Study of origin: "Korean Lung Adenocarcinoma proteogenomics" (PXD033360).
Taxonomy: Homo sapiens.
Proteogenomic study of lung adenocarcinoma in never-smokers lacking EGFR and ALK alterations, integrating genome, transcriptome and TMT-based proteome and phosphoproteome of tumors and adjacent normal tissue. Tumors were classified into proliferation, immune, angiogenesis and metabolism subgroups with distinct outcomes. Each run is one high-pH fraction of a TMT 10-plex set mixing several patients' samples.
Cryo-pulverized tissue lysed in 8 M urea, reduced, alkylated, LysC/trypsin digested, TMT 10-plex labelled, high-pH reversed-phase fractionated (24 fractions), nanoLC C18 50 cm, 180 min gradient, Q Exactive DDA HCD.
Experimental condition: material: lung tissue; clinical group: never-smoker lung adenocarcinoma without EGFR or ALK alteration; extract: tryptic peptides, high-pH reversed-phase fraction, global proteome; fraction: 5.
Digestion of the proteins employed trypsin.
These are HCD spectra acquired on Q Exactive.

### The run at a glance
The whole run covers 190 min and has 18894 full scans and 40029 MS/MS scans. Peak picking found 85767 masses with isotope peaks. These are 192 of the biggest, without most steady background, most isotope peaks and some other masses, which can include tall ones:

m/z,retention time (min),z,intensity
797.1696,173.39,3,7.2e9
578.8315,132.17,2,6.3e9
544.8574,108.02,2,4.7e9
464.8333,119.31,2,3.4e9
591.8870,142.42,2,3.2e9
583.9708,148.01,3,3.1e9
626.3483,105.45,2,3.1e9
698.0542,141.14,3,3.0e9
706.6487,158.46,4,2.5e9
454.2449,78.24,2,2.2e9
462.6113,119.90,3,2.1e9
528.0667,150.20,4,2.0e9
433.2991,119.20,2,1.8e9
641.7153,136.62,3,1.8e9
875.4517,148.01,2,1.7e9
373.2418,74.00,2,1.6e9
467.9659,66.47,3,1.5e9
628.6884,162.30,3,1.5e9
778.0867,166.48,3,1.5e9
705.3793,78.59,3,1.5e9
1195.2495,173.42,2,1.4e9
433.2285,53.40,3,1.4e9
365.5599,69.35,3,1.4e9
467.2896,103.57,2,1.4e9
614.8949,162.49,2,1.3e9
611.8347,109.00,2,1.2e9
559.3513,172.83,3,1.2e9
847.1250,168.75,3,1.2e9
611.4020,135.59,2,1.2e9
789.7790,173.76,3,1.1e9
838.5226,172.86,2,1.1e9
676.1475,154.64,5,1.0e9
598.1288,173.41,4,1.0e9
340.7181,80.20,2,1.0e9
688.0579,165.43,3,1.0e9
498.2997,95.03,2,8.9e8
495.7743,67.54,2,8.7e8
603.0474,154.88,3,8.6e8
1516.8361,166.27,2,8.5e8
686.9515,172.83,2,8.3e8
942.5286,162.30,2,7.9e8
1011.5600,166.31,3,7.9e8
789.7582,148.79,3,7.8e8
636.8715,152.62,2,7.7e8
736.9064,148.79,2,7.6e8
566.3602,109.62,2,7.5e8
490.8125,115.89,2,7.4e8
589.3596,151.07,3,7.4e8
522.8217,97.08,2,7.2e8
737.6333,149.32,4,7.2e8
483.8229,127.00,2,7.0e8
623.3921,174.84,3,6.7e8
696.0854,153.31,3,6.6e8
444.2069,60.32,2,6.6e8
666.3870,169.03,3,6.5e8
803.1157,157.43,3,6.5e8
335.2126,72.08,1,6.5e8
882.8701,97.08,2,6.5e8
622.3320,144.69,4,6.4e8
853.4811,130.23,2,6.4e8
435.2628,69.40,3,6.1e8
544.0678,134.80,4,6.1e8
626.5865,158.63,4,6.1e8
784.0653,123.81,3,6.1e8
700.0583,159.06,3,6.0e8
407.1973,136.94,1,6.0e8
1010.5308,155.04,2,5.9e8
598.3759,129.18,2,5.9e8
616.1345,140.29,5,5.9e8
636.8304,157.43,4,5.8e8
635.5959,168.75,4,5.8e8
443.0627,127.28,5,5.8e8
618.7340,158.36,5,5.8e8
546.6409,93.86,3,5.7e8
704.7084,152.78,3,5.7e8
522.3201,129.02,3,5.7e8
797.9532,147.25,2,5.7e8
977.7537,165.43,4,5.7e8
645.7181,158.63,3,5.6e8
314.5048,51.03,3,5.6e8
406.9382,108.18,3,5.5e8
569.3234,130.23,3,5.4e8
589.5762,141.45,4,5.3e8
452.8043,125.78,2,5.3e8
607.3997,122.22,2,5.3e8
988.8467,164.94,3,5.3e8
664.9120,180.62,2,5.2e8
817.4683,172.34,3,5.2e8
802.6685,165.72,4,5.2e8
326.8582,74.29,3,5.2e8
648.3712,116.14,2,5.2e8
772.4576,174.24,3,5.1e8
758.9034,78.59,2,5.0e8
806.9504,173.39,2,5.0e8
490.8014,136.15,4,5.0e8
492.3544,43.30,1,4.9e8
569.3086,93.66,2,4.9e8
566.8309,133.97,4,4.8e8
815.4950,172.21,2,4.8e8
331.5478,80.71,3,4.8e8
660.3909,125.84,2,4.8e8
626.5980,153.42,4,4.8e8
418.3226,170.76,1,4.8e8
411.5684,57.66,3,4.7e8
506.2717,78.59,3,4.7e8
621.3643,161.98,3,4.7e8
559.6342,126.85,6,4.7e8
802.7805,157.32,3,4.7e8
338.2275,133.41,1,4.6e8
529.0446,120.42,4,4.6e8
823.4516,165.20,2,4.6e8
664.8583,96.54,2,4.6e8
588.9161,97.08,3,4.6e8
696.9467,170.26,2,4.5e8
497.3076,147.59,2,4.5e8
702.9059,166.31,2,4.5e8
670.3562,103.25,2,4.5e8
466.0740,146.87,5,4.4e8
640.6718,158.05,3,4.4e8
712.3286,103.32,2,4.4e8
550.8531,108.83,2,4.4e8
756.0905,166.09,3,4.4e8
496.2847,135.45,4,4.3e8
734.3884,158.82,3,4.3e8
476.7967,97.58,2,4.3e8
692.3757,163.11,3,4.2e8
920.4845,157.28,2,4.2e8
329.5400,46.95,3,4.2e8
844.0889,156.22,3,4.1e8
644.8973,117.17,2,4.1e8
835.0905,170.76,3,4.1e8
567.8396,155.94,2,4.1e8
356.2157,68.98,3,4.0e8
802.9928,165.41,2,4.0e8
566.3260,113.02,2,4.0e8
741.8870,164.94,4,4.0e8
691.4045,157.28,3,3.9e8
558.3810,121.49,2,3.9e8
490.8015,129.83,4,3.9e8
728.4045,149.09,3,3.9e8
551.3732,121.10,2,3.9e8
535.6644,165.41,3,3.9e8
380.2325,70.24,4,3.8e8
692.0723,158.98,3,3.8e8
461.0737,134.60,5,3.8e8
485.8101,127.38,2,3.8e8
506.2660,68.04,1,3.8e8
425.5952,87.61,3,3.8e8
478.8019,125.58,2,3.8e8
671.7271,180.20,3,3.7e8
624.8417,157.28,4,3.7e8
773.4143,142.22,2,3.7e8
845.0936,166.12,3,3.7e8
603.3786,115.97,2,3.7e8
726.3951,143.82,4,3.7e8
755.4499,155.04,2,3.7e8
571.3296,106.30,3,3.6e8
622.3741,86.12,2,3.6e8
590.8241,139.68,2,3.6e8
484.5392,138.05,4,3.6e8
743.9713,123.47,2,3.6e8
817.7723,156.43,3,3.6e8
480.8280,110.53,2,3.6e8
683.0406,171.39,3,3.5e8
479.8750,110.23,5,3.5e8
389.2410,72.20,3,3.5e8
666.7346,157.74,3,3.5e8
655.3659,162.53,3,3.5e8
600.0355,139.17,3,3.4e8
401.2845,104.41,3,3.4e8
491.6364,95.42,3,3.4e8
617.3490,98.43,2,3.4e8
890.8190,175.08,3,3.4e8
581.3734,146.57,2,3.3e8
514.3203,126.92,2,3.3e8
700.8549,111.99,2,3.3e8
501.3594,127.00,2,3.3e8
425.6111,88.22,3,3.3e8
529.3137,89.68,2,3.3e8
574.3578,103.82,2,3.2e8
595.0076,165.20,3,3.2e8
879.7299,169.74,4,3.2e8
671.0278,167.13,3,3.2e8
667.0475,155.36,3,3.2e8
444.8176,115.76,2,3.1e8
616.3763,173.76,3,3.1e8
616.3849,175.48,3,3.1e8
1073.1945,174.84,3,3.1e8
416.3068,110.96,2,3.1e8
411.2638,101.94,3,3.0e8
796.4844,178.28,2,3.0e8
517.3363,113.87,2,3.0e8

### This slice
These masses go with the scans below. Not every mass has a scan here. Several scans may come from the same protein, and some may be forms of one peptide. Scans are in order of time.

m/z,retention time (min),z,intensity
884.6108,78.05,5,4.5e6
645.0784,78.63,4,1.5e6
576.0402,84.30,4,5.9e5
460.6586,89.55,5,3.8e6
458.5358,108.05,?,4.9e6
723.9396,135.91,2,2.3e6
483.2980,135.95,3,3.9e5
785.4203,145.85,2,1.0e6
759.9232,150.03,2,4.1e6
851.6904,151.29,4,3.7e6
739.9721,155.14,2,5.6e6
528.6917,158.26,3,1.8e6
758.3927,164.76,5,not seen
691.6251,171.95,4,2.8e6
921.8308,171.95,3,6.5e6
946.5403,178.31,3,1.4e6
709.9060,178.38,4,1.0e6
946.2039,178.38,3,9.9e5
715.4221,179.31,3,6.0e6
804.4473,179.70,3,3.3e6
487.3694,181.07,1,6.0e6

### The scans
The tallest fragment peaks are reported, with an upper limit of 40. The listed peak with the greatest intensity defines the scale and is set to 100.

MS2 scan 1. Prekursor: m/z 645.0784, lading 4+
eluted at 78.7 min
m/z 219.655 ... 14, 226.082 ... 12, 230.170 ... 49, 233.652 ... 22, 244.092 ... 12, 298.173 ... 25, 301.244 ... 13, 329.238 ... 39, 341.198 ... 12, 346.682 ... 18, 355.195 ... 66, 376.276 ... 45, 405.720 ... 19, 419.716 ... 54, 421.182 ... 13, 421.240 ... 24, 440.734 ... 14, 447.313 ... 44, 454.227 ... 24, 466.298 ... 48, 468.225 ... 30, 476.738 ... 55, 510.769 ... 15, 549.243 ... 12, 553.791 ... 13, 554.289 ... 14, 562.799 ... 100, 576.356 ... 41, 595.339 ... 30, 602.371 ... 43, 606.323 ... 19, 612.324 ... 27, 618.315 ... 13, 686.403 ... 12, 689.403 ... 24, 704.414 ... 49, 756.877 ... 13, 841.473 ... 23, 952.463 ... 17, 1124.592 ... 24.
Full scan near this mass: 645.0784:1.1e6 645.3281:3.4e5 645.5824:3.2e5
Potential peptides:
1. (+229.16)-VHENENIGTTEPGEHQEAK(+229.16): 0.99
Protein: SPARC-like protein 1 (SPARCL1, Q14515)
Annotation:
  226.08 int. EN-H2O
  230.17 intact tag
  233.65 b2²⁺
  244.09 int. EN
  298.17 b3²⁺
  301.24 a1
  329.24 b1
  346.68 b4-NH3²⁺
  355.20 b4²⁺
  376.28 y1
  419.72 b5²⁺
  421.18 int. PGEH
  421.24 y5²⁺
  447.31 y2
  466.30 b2
  468.23 b6-NH3²⁺
  476.74 b6²⁺
  549.24 int. PGEHQ
  553.79 y8-H2O²⁺
  554.29 y8-NH3²⁺
  562.80 y8²⁺
  576.36 y3
  595.34 b3
  618.32 y9-H2O²⁺
  686.40 y4-H2O
  704.41 y4
  756.88 y12²⁺
  841.47 y5
  952.46 b6
  1124.59 y8

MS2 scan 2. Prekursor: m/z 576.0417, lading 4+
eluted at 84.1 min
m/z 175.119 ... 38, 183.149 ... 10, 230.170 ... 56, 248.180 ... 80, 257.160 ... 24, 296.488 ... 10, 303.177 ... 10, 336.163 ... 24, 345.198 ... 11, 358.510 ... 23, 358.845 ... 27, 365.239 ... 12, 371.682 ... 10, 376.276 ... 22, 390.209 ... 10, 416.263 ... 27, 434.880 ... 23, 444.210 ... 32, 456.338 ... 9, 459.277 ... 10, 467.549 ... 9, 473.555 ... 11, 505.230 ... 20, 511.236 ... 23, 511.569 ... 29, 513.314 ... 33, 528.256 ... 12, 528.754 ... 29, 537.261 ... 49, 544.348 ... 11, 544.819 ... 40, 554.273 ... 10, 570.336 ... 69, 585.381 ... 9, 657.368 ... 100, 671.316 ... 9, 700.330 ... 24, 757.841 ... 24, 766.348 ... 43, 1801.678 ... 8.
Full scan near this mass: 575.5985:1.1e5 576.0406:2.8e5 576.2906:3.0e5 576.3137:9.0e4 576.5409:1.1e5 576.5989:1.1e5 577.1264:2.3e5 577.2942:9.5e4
Potential peptides:
1. (+229.16)-DRDRDADQESNISGPLAGR: 0.95
Protein: SH3 and multiple ankyrin repeat domains protein 3 (SHANK3, Q9BYB0)
Annotation:
  175.12 y1
  230.17 intact tag
  257.16 y5²⁺
  296.49 b5³⁺
  303.18 y3
  345.20 b1
  358.51 b7³⁺
  358.85 b7³⁺ M+1
  416.26 y4
  444.21 b9³⁺
  511.24 b11³⁺
  511.57 b11³⁺ M+1
  513.31 y5
  528.26 b7-H2O²⁺
  528.75 b7-NH3²⁺
  537.26 b7²⁺
  570.34 y6
  657.37 y7
  700.33 b10-H2O²⁺
  757.84 b11-NH3²⁺
  766.35 b11²⁺

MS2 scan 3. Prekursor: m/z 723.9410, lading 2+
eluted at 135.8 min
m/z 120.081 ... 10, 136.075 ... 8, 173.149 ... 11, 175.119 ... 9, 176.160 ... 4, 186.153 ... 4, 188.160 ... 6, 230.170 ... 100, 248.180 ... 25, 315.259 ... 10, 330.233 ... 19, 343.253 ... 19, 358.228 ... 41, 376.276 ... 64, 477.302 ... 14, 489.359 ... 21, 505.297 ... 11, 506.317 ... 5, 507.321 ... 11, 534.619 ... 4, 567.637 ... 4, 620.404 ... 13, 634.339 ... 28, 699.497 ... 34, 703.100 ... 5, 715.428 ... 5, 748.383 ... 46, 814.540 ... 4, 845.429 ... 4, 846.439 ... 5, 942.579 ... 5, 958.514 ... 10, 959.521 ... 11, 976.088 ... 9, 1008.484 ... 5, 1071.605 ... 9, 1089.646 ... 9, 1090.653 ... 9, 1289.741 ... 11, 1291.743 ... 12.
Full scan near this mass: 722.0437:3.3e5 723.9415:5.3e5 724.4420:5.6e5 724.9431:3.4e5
Potential peptides:
1. (+229.16)-QFENPIIK(+229.16): 0.99
Protein: E3 ubiquitin-protein ligase makorin-2 (MKRN2, Q9H000)
Annotation:
  120.08 immonium F
  230.17 intact tag
  330.23 a1
  358.23 b1
  376.28 y1
  477.30 a2
  489.36 y2
  505.30 b2
  634.34 b3
  699.50 y4
  715.43 precursor-NH3²⁺
  748.38 b4
  845.43 b5
  942.58 y6
  958.51 b6
  959.52 b6 M+1
  1071.61 b7
  1089.65 y7
  1090.65 y7 M+1

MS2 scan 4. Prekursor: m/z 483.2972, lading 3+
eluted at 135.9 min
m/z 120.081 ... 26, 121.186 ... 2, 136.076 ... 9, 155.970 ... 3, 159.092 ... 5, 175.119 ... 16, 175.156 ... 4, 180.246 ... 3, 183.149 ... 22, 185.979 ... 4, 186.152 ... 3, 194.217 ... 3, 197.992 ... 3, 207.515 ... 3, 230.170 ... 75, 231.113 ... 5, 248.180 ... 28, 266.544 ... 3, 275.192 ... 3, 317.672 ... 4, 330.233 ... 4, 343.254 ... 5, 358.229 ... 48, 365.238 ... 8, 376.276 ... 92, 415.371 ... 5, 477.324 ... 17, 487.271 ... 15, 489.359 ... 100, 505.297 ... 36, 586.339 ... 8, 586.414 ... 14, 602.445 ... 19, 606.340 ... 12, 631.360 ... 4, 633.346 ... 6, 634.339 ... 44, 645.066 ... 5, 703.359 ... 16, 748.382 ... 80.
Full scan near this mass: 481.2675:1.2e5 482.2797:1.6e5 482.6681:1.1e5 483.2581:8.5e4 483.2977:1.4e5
Potential peptides:
1. (+229.16)-QFENPIIK(+229.16) isolated at M+1: 0.99
Protein: E3 ubiquitin-protein ligase makorin-2 (MKRN2, Q9H000)
Annotation:
  120.08 immonium F
  230.17 intact tag
  330.23 a1
  358.23 b1
  376.28 y1
  489.36 y2
  505.30 b2
  602.45 y3
  606.34 a3
  634.34 b3
  748.38 b4

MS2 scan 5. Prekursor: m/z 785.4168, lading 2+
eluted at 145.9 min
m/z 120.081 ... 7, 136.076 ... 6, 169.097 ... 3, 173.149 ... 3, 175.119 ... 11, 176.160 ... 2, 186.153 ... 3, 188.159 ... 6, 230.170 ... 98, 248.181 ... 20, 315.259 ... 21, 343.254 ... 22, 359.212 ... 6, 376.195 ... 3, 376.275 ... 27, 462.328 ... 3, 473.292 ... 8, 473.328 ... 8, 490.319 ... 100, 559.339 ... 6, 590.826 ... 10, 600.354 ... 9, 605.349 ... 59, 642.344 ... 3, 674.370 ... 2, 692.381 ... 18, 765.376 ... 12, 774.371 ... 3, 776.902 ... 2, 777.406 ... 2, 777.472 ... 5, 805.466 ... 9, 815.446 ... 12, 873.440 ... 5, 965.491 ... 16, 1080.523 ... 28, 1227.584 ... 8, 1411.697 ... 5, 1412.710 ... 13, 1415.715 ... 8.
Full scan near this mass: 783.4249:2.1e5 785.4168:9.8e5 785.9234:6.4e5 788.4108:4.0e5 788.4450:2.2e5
Potential peptides:
1. (+229.16)-LMM(+15.99)AWSDNK(+229.16): 0.75
2. (+229.16)-LM(+15.99)MAWSDNK(+229.16): 0.10
These differ only in where the modification sits.
Protein: NACHT, LRR and PYD domains-containing protein 4 (NLRP4, Q96MN2)
Annotation for the leading candidate:
  230.17 intact tag
  315.26 a1
  343.25 b1
  376.28 y1
  473.29 y2-NH3
  490.32 y2
  605.35 y3
  674.37 b4-H2O
  692.38 y4
  776.90 precursor-NH3²⁺
  777.41 precursor-NH3²⁺ M+1
  965.49 b6
  1080.52 b7
  1227.58 y8

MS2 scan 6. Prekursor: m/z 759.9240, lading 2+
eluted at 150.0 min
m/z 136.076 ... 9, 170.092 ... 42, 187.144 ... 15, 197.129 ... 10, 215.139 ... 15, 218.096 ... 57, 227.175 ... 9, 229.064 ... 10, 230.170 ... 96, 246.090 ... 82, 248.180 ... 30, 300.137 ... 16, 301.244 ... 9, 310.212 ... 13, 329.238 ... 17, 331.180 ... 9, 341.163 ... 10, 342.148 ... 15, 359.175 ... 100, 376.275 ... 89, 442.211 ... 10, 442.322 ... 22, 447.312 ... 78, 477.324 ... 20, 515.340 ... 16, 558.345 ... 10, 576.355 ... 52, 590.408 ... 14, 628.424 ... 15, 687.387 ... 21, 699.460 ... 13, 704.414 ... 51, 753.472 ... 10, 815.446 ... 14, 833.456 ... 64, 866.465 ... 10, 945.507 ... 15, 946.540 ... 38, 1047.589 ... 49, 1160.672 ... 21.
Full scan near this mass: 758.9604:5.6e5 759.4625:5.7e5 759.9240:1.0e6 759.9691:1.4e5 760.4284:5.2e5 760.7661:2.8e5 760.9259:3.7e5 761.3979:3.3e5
Potential peptides:
1. NMLLTLEQEAK(+229.16): 0.99
Protein: Large ribosomal subunit protein uL29m (MRPL47, Q9HD33)
Annotation:
  187.14 int. LT-CO
  197.13 int. LT-H2O
  215.14 int. LT
  218.10 a2
  227.18 int. LL
  229.06 b2-NH3
  230.17 intact tag
  246.09 b2
  331.18 a3
  341.16 b3-H2O
  342.15 b3-NH3
  359.18 b3
  376.28 y1
  447.31 y2
  558.35 y3-H2O
  576.36 y3
  687.39 y4-NH3
  704.41 y4
  833.46 y5
  946.54 y6
  1047.59 y7
  1160.67 y8

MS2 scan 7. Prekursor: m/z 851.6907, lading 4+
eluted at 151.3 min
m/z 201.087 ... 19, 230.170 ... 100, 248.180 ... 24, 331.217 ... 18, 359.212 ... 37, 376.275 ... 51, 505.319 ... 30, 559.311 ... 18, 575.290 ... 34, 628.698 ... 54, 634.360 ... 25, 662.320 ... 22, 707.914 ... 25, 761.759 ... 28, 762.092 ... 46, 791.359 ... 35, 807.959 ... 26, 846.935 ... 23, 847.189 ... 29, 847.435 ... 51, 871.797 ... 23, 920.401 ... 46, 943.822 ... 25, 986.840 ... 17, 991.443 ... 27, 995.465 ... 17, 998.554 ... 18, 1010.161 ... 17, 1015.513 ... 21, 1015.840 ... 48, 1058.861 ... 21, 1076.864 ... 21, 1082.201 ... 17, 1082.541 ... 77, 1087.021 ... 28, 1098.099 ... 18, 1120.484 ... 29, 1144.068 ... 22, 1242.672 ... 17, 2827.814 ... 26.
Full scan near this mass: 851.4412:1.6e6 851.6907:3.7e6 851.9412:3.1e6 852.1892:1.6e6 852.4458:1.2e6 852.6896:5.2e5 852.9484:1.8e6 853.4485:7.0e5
Potential peptides:
1. (+229.16)-ESESEEAEAGAAELRAELALAAGRQEEK(+229.16) isolated at M+1: 0.99
Protein: Zinc finger protein 579 (ZNF579, Q8NAF0)
Annotation:
  201.09 int. EA
  230.17 intact tag
  331.22 a1
  359.21 b1
  376.28 y1
  505.32 y2
  559.31 y8²⁺
  575.29 b3
  628.70 y15³⁺
  634.36 y3
  662.32 b4
  707.91 y11²⁺
  761.76 y20³⁺
  762.09 y20³⁺ M+1
  791.36 b5
  807.96 y13²⁺
  846.94 precursor-H2O⁴⁺
  847.19 precursor-NH3⁴⁺
  847.44 precursor-NH3⁴⁺ M+1
  920.40 b6
  991.44 b7
  998.55 y16-NH3²⁺
  1015.51 y27³⁺
  1015.84 y27³⁺ M+1
  1087.02 b19²⁺
  1098.10 y19-NH3²⁺
  1120.48 b8

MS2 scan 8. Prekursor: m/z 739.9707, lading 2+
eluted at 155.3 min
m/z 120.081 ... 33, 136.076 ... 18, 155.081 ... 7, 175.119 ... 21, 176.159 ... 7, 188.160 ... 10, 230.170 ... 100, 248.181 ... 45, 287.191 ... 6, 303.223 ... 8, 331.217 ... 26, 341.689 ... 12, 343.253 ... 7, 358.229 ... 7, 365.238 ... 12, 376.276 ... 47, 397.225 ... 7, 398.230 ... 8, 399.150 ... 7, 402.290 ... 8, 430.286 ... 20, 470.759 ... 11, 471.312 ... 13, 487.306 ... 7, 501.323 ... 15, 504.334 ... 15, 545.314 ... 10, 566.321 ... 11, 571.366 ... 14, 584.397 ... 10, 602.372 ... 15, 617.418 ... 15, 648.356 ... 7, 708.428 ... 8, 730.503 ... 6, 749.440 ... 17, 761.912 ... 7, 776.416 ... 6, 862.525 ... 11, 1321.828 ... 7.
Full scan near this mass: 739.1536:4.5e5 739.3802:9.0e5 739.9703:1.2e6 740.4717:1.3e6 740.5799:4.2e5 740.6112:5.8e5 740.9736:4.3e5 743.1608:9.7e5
Potential peptides:
1. (+229.16)-TVATFILQK(+229.16): 0.99
Protein: CCR4-NOT transcription complex subunit 9 (CNOT9, Q92600)
Annotation:
  120.08 immonium F
  230.17 intact tag
  303.22 a1
  331.22 b1
  376.28 y1
  402.29 a2
  430.29 b2
  487.31 y2-NH3
  501.32 b3
  504.33 y2
  602.37 b4
  617.42 y3
  730.50 y4
  749.44 b5
  862.53 b6

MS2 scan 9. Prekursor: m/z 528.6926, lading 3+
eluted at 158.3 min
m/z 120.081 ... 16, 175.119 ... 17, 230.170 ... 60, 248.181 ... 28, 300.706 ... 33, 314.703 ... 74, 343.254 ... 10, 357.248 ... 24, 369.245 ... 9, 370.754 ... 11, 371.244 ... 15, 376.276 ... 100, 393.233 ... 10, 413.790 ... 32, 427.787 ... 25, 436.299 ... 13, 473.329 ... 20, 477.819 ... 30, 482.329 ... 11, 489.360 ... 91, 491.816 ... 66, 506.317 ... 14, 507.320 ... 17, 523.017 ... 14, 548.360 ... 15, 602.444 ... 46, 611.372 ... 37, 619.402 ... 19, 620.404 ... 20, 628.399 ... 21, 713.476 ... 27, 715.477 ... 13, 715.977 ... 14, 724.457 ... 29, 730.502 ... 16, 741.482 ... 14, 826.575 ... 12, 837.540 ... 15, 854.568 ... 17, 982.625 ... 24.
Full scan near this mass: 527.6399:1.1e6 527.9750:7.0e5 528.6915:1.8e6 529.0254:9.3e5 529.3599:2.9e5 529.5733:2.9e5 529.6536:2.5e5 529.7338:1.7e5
Potential peptides:
1. (+229.16)-RLEILQLLK(+229.16): 0.99
Protein: Interferon-stimulated gene 20 kDa protein (ISG20, Q96AZ6)
Annotation:
  230.17 intact tag
  314.70 b3²⁺
  371.24 b4²⁺
  376.28 y1
  427.79 b5²⁺
  482.33 b2-NH3
  489.36 y2
  491.82 b6²⁺
  523.02 precursor-NH3³⁺
  548.36 b7²⁺
  602.44 y3
  611.37 b3-NH3
  628.40 b3
  713.48 y4-NH3
  724.46 b4-NH3
  730.50 y4
  741.48 b4
  826.58 a5
  837.54 b5-NH3
  854.57 b5
  982.63 b6

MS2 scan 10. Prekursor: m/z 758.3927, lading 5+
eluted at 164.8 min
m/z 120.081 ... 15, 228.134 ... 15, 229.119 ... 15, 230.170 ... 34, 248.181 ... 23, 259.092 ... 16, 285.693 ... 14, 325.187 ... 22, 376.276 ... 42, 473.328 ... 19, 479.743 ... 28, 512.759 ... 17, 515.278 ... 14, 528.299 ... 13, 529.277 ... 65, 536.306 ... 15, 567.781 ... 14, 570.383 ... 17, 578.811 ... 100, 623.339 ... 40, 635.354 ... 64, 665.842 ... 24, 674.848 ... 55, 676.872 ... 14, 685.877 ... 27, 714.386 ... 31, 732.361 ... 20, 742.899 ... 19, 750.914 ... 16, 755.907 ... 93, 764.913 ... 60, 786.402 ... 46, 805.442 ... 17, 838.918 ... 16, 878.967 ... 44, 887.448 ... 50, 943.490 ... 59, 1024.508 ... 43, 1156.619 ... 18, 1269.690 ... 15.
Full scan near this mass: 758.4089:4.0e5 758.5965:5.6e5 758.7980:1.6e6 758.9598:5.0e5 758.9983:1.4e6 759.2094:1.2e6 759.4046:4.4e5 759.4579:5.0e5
Potential peptides:
1. (+229.16)-REEEANVVLTGTVEEILNVDPVQHTYSC(+57.02)K(+229.16): 0.90
Protein: Agrin (AGRN, O00468)
Annotation:
  228.13 int. LN
  229.12 int. VE
  230.17 intact tag
  259.09 int. EE
  325.19 int. PVQ
  376.28 y1
  479.74 b6²⁺
  512.76 y6²⁺
  529.28 b7²⁺
  536.31 y2
  567.78 y7-H2O²⁺
  578.81 b8²⁺
  623.34 y3
  635.35 b9²⁺
  665.84 y9-H2O²⁺
  674.85 y9²⁺
  676.87 b10-H2O²⁺
  685.88 b10²⁺
  714.39 b11²⁺
  732.36 y10²⁺
  755.91 b12-H2O²⁺
  764.91 b12²⁺
  786.40 y4
  805.44 b13-H2O²⁺
  838.92 y12²⁺
  878.97 b14²⁺
  887.45 y5
  943.49 b15²⁺
  1024.51 y6
  1156.62 b8
  1269.69 b9

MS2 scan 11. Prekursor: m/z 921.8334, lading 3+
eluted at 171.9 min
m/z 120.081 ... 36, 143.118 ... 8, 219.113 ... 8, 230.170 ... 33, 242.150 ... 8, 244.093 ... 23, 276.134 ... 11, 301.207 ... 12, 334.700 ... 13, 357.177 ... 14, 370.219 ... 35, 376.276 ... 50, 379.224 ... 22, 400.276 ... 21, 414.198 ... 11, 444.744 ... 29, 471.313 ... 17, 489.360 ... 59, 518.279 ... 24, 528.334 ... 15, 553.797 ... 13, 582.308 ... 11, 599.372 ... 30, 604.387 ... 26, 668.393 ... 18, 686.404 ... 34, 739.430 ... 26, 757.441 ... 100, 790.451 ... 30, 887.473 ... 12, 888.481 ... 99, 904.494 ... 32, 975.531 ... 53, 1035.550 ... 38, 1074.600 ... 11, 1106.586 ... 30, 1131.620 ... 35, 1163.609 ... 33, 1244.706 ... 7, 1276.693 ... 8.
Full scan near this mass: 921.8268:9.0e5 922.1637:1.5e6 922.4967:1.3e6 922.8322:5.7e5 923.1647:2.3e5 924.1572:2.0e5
Potential peptides:
1. (+229.16)-AVAGASAMFAGLQDLGVANGEDLK(+229.16): 0.99
Protein: Isoform 2 of Negative elongation factor B (NELFB, Q8WX92-2)
Annotation:
  120.08 immonium F
  219.11 int. FA
  230.17 intact tag
  242.15 int. LQ
  244.09 int. QD
  276.13 int. FAG
  301.21 b1
  357.18 int. LQD
  376.28 y1
  400.28 b2
  414.20 int. GLQD
  471.31 b3
  489.36 y2
  528.33 b4
  599.37 b5
  604.39 y3
  668.39 b6-H2O
  686.40 b6
  739.43 b7-H2O
  757.44 b7
  790.45 y5
  887.47 y6-NH3
  888.48 b8
  904.49 y6
  975.53 y7
  1035.55 b9
  1074.60 y8
  1106.59 b10
  1131.62 y9
  1163.61 b11
  1244.71 y10
  1276.69 b12

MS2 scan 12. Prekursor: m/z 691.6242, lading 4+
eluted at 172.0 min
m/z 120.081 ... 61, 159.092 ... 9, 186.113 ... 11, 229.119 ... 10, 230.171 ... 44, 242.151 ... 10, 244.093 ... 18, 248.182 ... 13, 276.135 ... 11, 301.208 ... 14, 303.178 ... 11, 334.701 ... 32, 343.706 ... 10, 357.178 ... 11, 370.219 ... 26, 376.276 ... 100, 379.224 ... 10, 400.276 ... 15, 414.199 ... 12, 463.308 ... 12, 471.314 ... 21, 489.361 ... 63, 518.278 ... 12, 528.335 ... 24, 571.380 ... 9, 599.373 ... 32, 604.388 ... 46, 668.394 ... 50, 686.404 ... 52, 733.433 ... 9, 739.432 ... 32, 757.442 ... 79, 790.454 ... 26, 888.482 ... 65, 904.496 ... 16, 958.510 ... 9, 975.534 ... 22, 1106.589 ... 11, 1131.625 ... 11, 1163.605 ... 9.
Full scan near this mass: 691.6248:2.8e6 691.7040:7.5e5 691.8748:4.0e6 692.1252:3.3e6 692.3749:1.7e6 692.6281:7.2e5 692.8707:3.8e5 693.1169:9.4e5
Same neutral mass as scan 11, at another charge and at about the same time. Recurring here: scan 11's b11, y1, y2, y3, y5, y6, y7 and y9.
Potential peptides:
1. (+229.16)-AVAGASAMFAGLQDLGVANGEDLK(+229.16): 0.99
Protein: Isoform 2 of Negative elongation factor B (NELFB, Q8WX92-2)
Annotation:
  120.08 immonium F
  229.12 int. DL
  230.17 intact tag
  242.15 int. LQ
  244.09 int. QD
  276.14 int. FAG
  301.21 b1
  357.18 int. LQD
  376.28 y1
  400.28 b2
  414.20 int. GLQD
  471.31 b3
  489.36 y2
  528.34 b4
  571.38 a5
  599.37 b5
  604.39 y3
  668.39 b6-H2O
  686.40 b6
  733.43 y4
  739.43 b7-H2O
  757.44 b7
  790.45 y5
  888.48 b8
  904.50 y6
  958.51 y7-NH3
  975.53 y7
  1106.59 b10
  1131.63 y9
  1163.61 b11

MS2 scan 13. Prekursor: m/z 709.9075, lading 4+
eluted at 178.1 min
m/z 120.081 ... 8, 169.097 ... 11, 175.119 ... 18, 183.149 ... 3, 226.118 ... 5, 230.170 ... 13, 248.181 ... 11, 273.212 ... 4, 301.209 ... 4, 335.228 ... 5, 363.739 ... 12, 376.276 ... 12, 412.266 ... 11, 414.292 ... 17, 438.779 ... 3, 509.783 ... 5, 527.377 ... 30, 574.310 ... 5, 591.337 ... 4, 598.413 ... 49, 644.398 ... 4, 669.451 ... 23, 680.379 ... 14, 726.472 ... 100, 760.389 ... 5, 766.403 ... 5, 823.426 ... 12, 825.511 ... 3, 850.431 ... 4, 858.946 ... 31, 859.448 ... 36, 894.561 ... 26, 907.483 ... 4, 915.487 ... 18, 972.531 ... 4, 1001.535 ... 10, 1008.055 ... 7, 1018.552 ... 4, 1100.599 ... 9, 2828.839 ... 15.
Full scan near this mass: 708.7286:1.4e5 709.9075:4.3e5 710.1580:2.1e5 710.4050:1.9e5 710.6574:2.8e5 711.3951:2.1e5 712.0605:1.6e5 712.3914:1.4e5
Potential peptides:
1. (+229.16)-ALLAAGPALIANGDELVAAVWPYRR: 0.99
Protein: Endoplasmic reticulum transmembrane helix translocase (ATP13A1, Q9HD20)
Annotation:
  169.10 int. PA
  175.12 y1
  226.12 int. AGP
  230.17 intact tag
  273.21 a1
  301.21 b1
  414.29 b2
  509.78 y8²⁺
  527.38 b3
  574.31 y4-NH3
  591.34 y4
  598.41 b4
  669.45 b5
  680.38 y11²⁺
  726.47 b6
  760.39 y5-NH3
  766.40 y13²⁺
  823.43 y14²⁺
  850.43 y15-NH3²⁺
  858.95 y15²⁺
  859.45 y15²⁺ M+1
  894.56 b8
  915.49 y16²⁺
  1001.54 y8-NH3
  1018.55 y8
  1100.60 y9-NH3

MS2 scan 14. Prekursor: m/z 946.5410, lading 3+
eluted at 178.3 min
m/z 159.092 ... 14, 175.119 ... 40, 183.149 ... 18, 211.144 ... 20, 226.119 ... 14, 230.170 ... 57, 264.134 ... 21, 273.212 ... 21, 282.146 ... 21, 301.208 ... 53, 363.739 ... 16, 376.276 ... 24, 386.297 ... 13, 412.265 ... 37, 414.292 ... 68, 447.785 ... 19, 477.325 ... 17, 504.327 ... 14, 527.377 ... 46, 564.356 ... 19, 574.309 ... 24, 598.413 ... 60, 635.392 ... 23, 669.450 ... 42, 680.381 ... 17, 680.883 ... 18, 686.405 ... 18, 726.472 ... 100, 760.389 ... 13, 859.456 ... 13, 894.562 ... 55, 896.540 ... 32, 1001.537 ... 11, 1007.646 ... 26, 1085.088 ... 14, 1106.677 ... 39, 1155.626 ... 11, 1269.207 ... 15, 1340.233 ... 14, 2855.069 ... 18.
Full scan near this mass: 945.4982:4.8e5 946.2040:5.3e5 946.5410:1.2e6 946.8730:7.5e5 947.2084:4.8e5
Potential peptides:
1. (+229.16)-ALLAAGPALIANGDELVAAVWPYRR isolated at M+1: 0.90
Protein: Endoplasmic reticulum transmembrane helix translocase (ATP13A1, Q9HD20)
Annotation:
  159.09 immonium W
  175.12 y1
  226.12 int. AGP
  230.17 intact tag
  273.21 a1
  301.21 b1
  386.30 a2
  414.29 b2
  527.38 b3
  574.31 y4-NH3
  598.41 b4
  669.45 b5
  680.38 y11²⁺
  680.88 y11²⁺ M+1
  726.47 b6
  760.39 y5-NH3
  859.46 y6-NH3
  894.56 b8
  1001.54 y8-NH3
  1007.65 b9
  1155.63 y22²⁺

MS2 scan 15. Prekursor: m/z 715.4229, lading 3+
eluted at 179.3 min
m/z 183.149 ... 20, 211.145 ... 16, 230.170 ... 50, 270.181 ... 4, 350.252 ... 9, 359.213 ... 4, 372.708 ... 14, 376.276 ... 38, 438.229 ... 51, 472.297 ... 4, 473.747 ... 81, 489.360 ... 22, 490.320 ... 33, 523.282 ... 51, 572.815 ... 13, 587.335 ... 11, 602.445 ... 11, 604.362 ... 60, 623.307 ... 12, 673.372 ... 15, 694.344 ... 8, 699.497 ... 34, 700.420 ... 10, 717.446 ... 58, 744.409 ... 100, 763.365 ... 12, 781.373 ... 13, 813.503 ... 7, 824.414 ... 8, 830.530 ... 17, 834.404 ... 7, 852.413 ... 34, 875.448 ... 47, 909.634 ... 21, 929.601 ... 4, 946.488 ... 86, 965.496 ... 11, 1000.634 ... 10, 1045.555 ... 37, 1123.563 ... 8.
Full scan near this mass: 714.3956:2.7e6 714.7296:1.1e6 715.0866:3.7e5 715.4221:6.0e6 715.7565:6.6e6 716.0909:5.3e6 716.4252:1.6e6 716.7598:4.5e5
Potential peptides:
1. (+229.16)-EISGGAMAVVAVLLNNK(+229.16): 0.99
Protein: TGF-beta-activated kinase 1 and MAP3K7-binding protein 1 (TAB1, Q15750)
Annotation:
  230.17 intact tag
  270.18 int. AVV
  359.21 b1
  376.28 y1
  472.30 b2
  490.32 y2
  587.34 y3-NH3
  604.36 y3
  673.37 b5
  700.42 y4-NH3
  717.45 y4
  744.41 b6
  813.50 y5-NH3
  830.53 y5
  875.45 b7
  929.60 y6
  946.49 b8
  1000.63 y7
  1045.56 b9

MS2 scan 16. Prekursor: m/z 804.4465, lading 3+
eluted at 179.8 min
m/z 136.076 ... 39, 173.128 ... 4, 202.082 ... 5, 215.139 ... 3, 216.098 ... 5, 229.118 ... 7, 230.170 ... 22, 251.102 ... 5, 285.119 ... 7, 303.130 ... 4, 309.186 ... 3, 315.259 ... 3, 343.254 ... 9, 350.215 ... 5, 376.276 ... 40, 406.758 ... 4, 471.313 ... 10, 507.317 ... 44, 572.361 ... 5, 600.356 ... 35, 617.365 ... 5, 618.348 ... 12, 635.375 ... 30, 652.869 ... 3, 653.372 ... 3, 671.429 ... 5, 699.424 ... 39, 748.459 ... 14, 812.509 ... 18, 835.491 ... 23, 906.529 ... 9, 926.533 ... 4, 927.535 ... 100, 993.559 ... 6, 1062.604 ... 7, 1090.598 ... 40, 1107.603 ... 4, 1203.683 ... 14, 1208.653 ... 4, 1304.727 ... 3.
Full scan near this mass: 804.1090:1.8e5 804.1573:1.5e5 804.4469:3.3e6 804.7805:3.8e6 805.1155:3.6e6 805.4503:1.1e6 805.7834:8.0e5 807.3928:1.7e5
Potential peptides:
1. (+229.16)-LQEVLDYLTNSASLQMK(+229.16): 0.99
Protein: NEDD8-activating enzyme E1 catalytic subunit (UBA3, Q8TBC4)
Annotation:
  136.08 immonium Y
  202.08 int. NS
  215.14 int. LT
  216.10 int. TN
  229.12 int. EV
  230.17 intact tag
  285.12 int. TNS-H2O
  303.13 int. TNS
  315.26 a1
  343.25 b1
  376.28 y1
  471.31 b2
  507.32 y2
  572.36 a3
  600.36 b3
  617.37 y3-H2O
  618.35 y3-NH3
  635.38 y3
  671.43 a4
  699.42 b4
  748.46 y4
  812.51 b5
  835.49 y5
  906.53 y6
  927.54 b6
  993.56 y7
  1062.60 a7
  1090.60 b7
  1107.60 y8
  1203.68 b8
  1208.65 y9
  1304.73 b9

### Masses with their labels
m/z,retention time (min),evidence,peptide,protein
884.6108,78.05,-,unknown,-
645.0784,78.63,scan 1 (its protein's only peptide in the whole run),(+229.16)-VHENENIGTTEPGEHQEAK(+229.16),SPARCL1 (rests on one peptide)
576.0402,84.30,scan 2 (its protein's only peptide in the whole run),(+229.16)-DRDRDADQESNISGPLAGR,SHANK3 (rests on one peptide)
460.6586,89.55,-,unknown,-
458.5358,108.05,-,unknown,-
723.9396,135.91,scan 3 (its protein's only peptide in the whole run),(+229.16)-QFENPIIK(+229.16),MKRN2 (rests on one peptide)
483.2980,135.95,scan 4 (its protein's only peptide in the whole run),(+229.16)-QFENPIIK(+229.16) isolated at M+1,MKRN2 (rests on one peptide)
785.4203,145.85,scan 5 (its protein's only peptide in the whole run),(+229.16)-LMM(+15.99)AWSDNK(+229.16) (site uncertain),NLRP4 (rests on one peptide)
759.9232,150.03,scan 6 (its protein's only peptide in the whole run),NMLLTLEQEAK(+229.16),MRPL47 (rests on one peptide)
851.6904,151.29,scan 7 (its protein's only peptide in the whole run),(+229.16)-ESESEEAEAGAAELRAELALAAGRQEEK(+229.16) isolated at M+1,ZNF579 (rests on one peptide)
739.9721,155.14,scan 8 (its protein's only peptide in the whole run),(+229.16)-TVATFILQK(+229.16),CNOT9 (rests on one peptide)
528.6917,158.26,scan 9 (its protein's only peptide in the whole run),(+229.16)-RLEILQLLK(+229.16),ISG20 (rests on one peptide)
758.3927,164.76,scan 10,(+229.16)-REEEANVVLTGTVEEILNVDPVQHTYSC(+57.02)K(+229.16),AGRN
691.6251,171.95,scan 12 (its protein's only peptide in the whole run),(+229.16)-AVAGASAMFAGLQDLGVANGEDLK(+229.16),NELFB (rests on one peptide)
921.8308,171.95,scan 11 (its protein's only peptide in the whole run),(+229.16)-AVAGASAMFAGLQDLGVANGEDLK(+229.16),NELFB (rests on one peptide)
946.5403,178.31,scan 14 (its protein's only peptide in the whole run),(+229.16)-ALLAAGPALIANGDELVAAVWPYRR isolated at M+1,ATP13A1 (rests on one peptide)
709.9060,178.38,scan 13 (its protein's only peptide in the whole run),(+229.16)-ALLAAGPALIANGDELVAAVWPYRR,ATP13A1 (rests on one peptide)
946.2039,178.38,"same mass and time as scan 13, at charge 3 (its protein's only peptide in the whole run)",(+229.16)-ALLAAGPALIANGDELVAAVWPYRR,ATP13A1 (rests on one peptide)
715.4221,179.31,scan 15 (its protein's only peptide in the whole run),(+229.16)-EISGGAMAVVAVLLNNK(+229.16),TAB1 (rests on one peptide)
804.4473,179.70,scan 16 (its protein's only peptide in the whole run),(+229.16)-LQEVLDYLTNSASLQMK(+229.16),UBA3 (rests on one peptide)
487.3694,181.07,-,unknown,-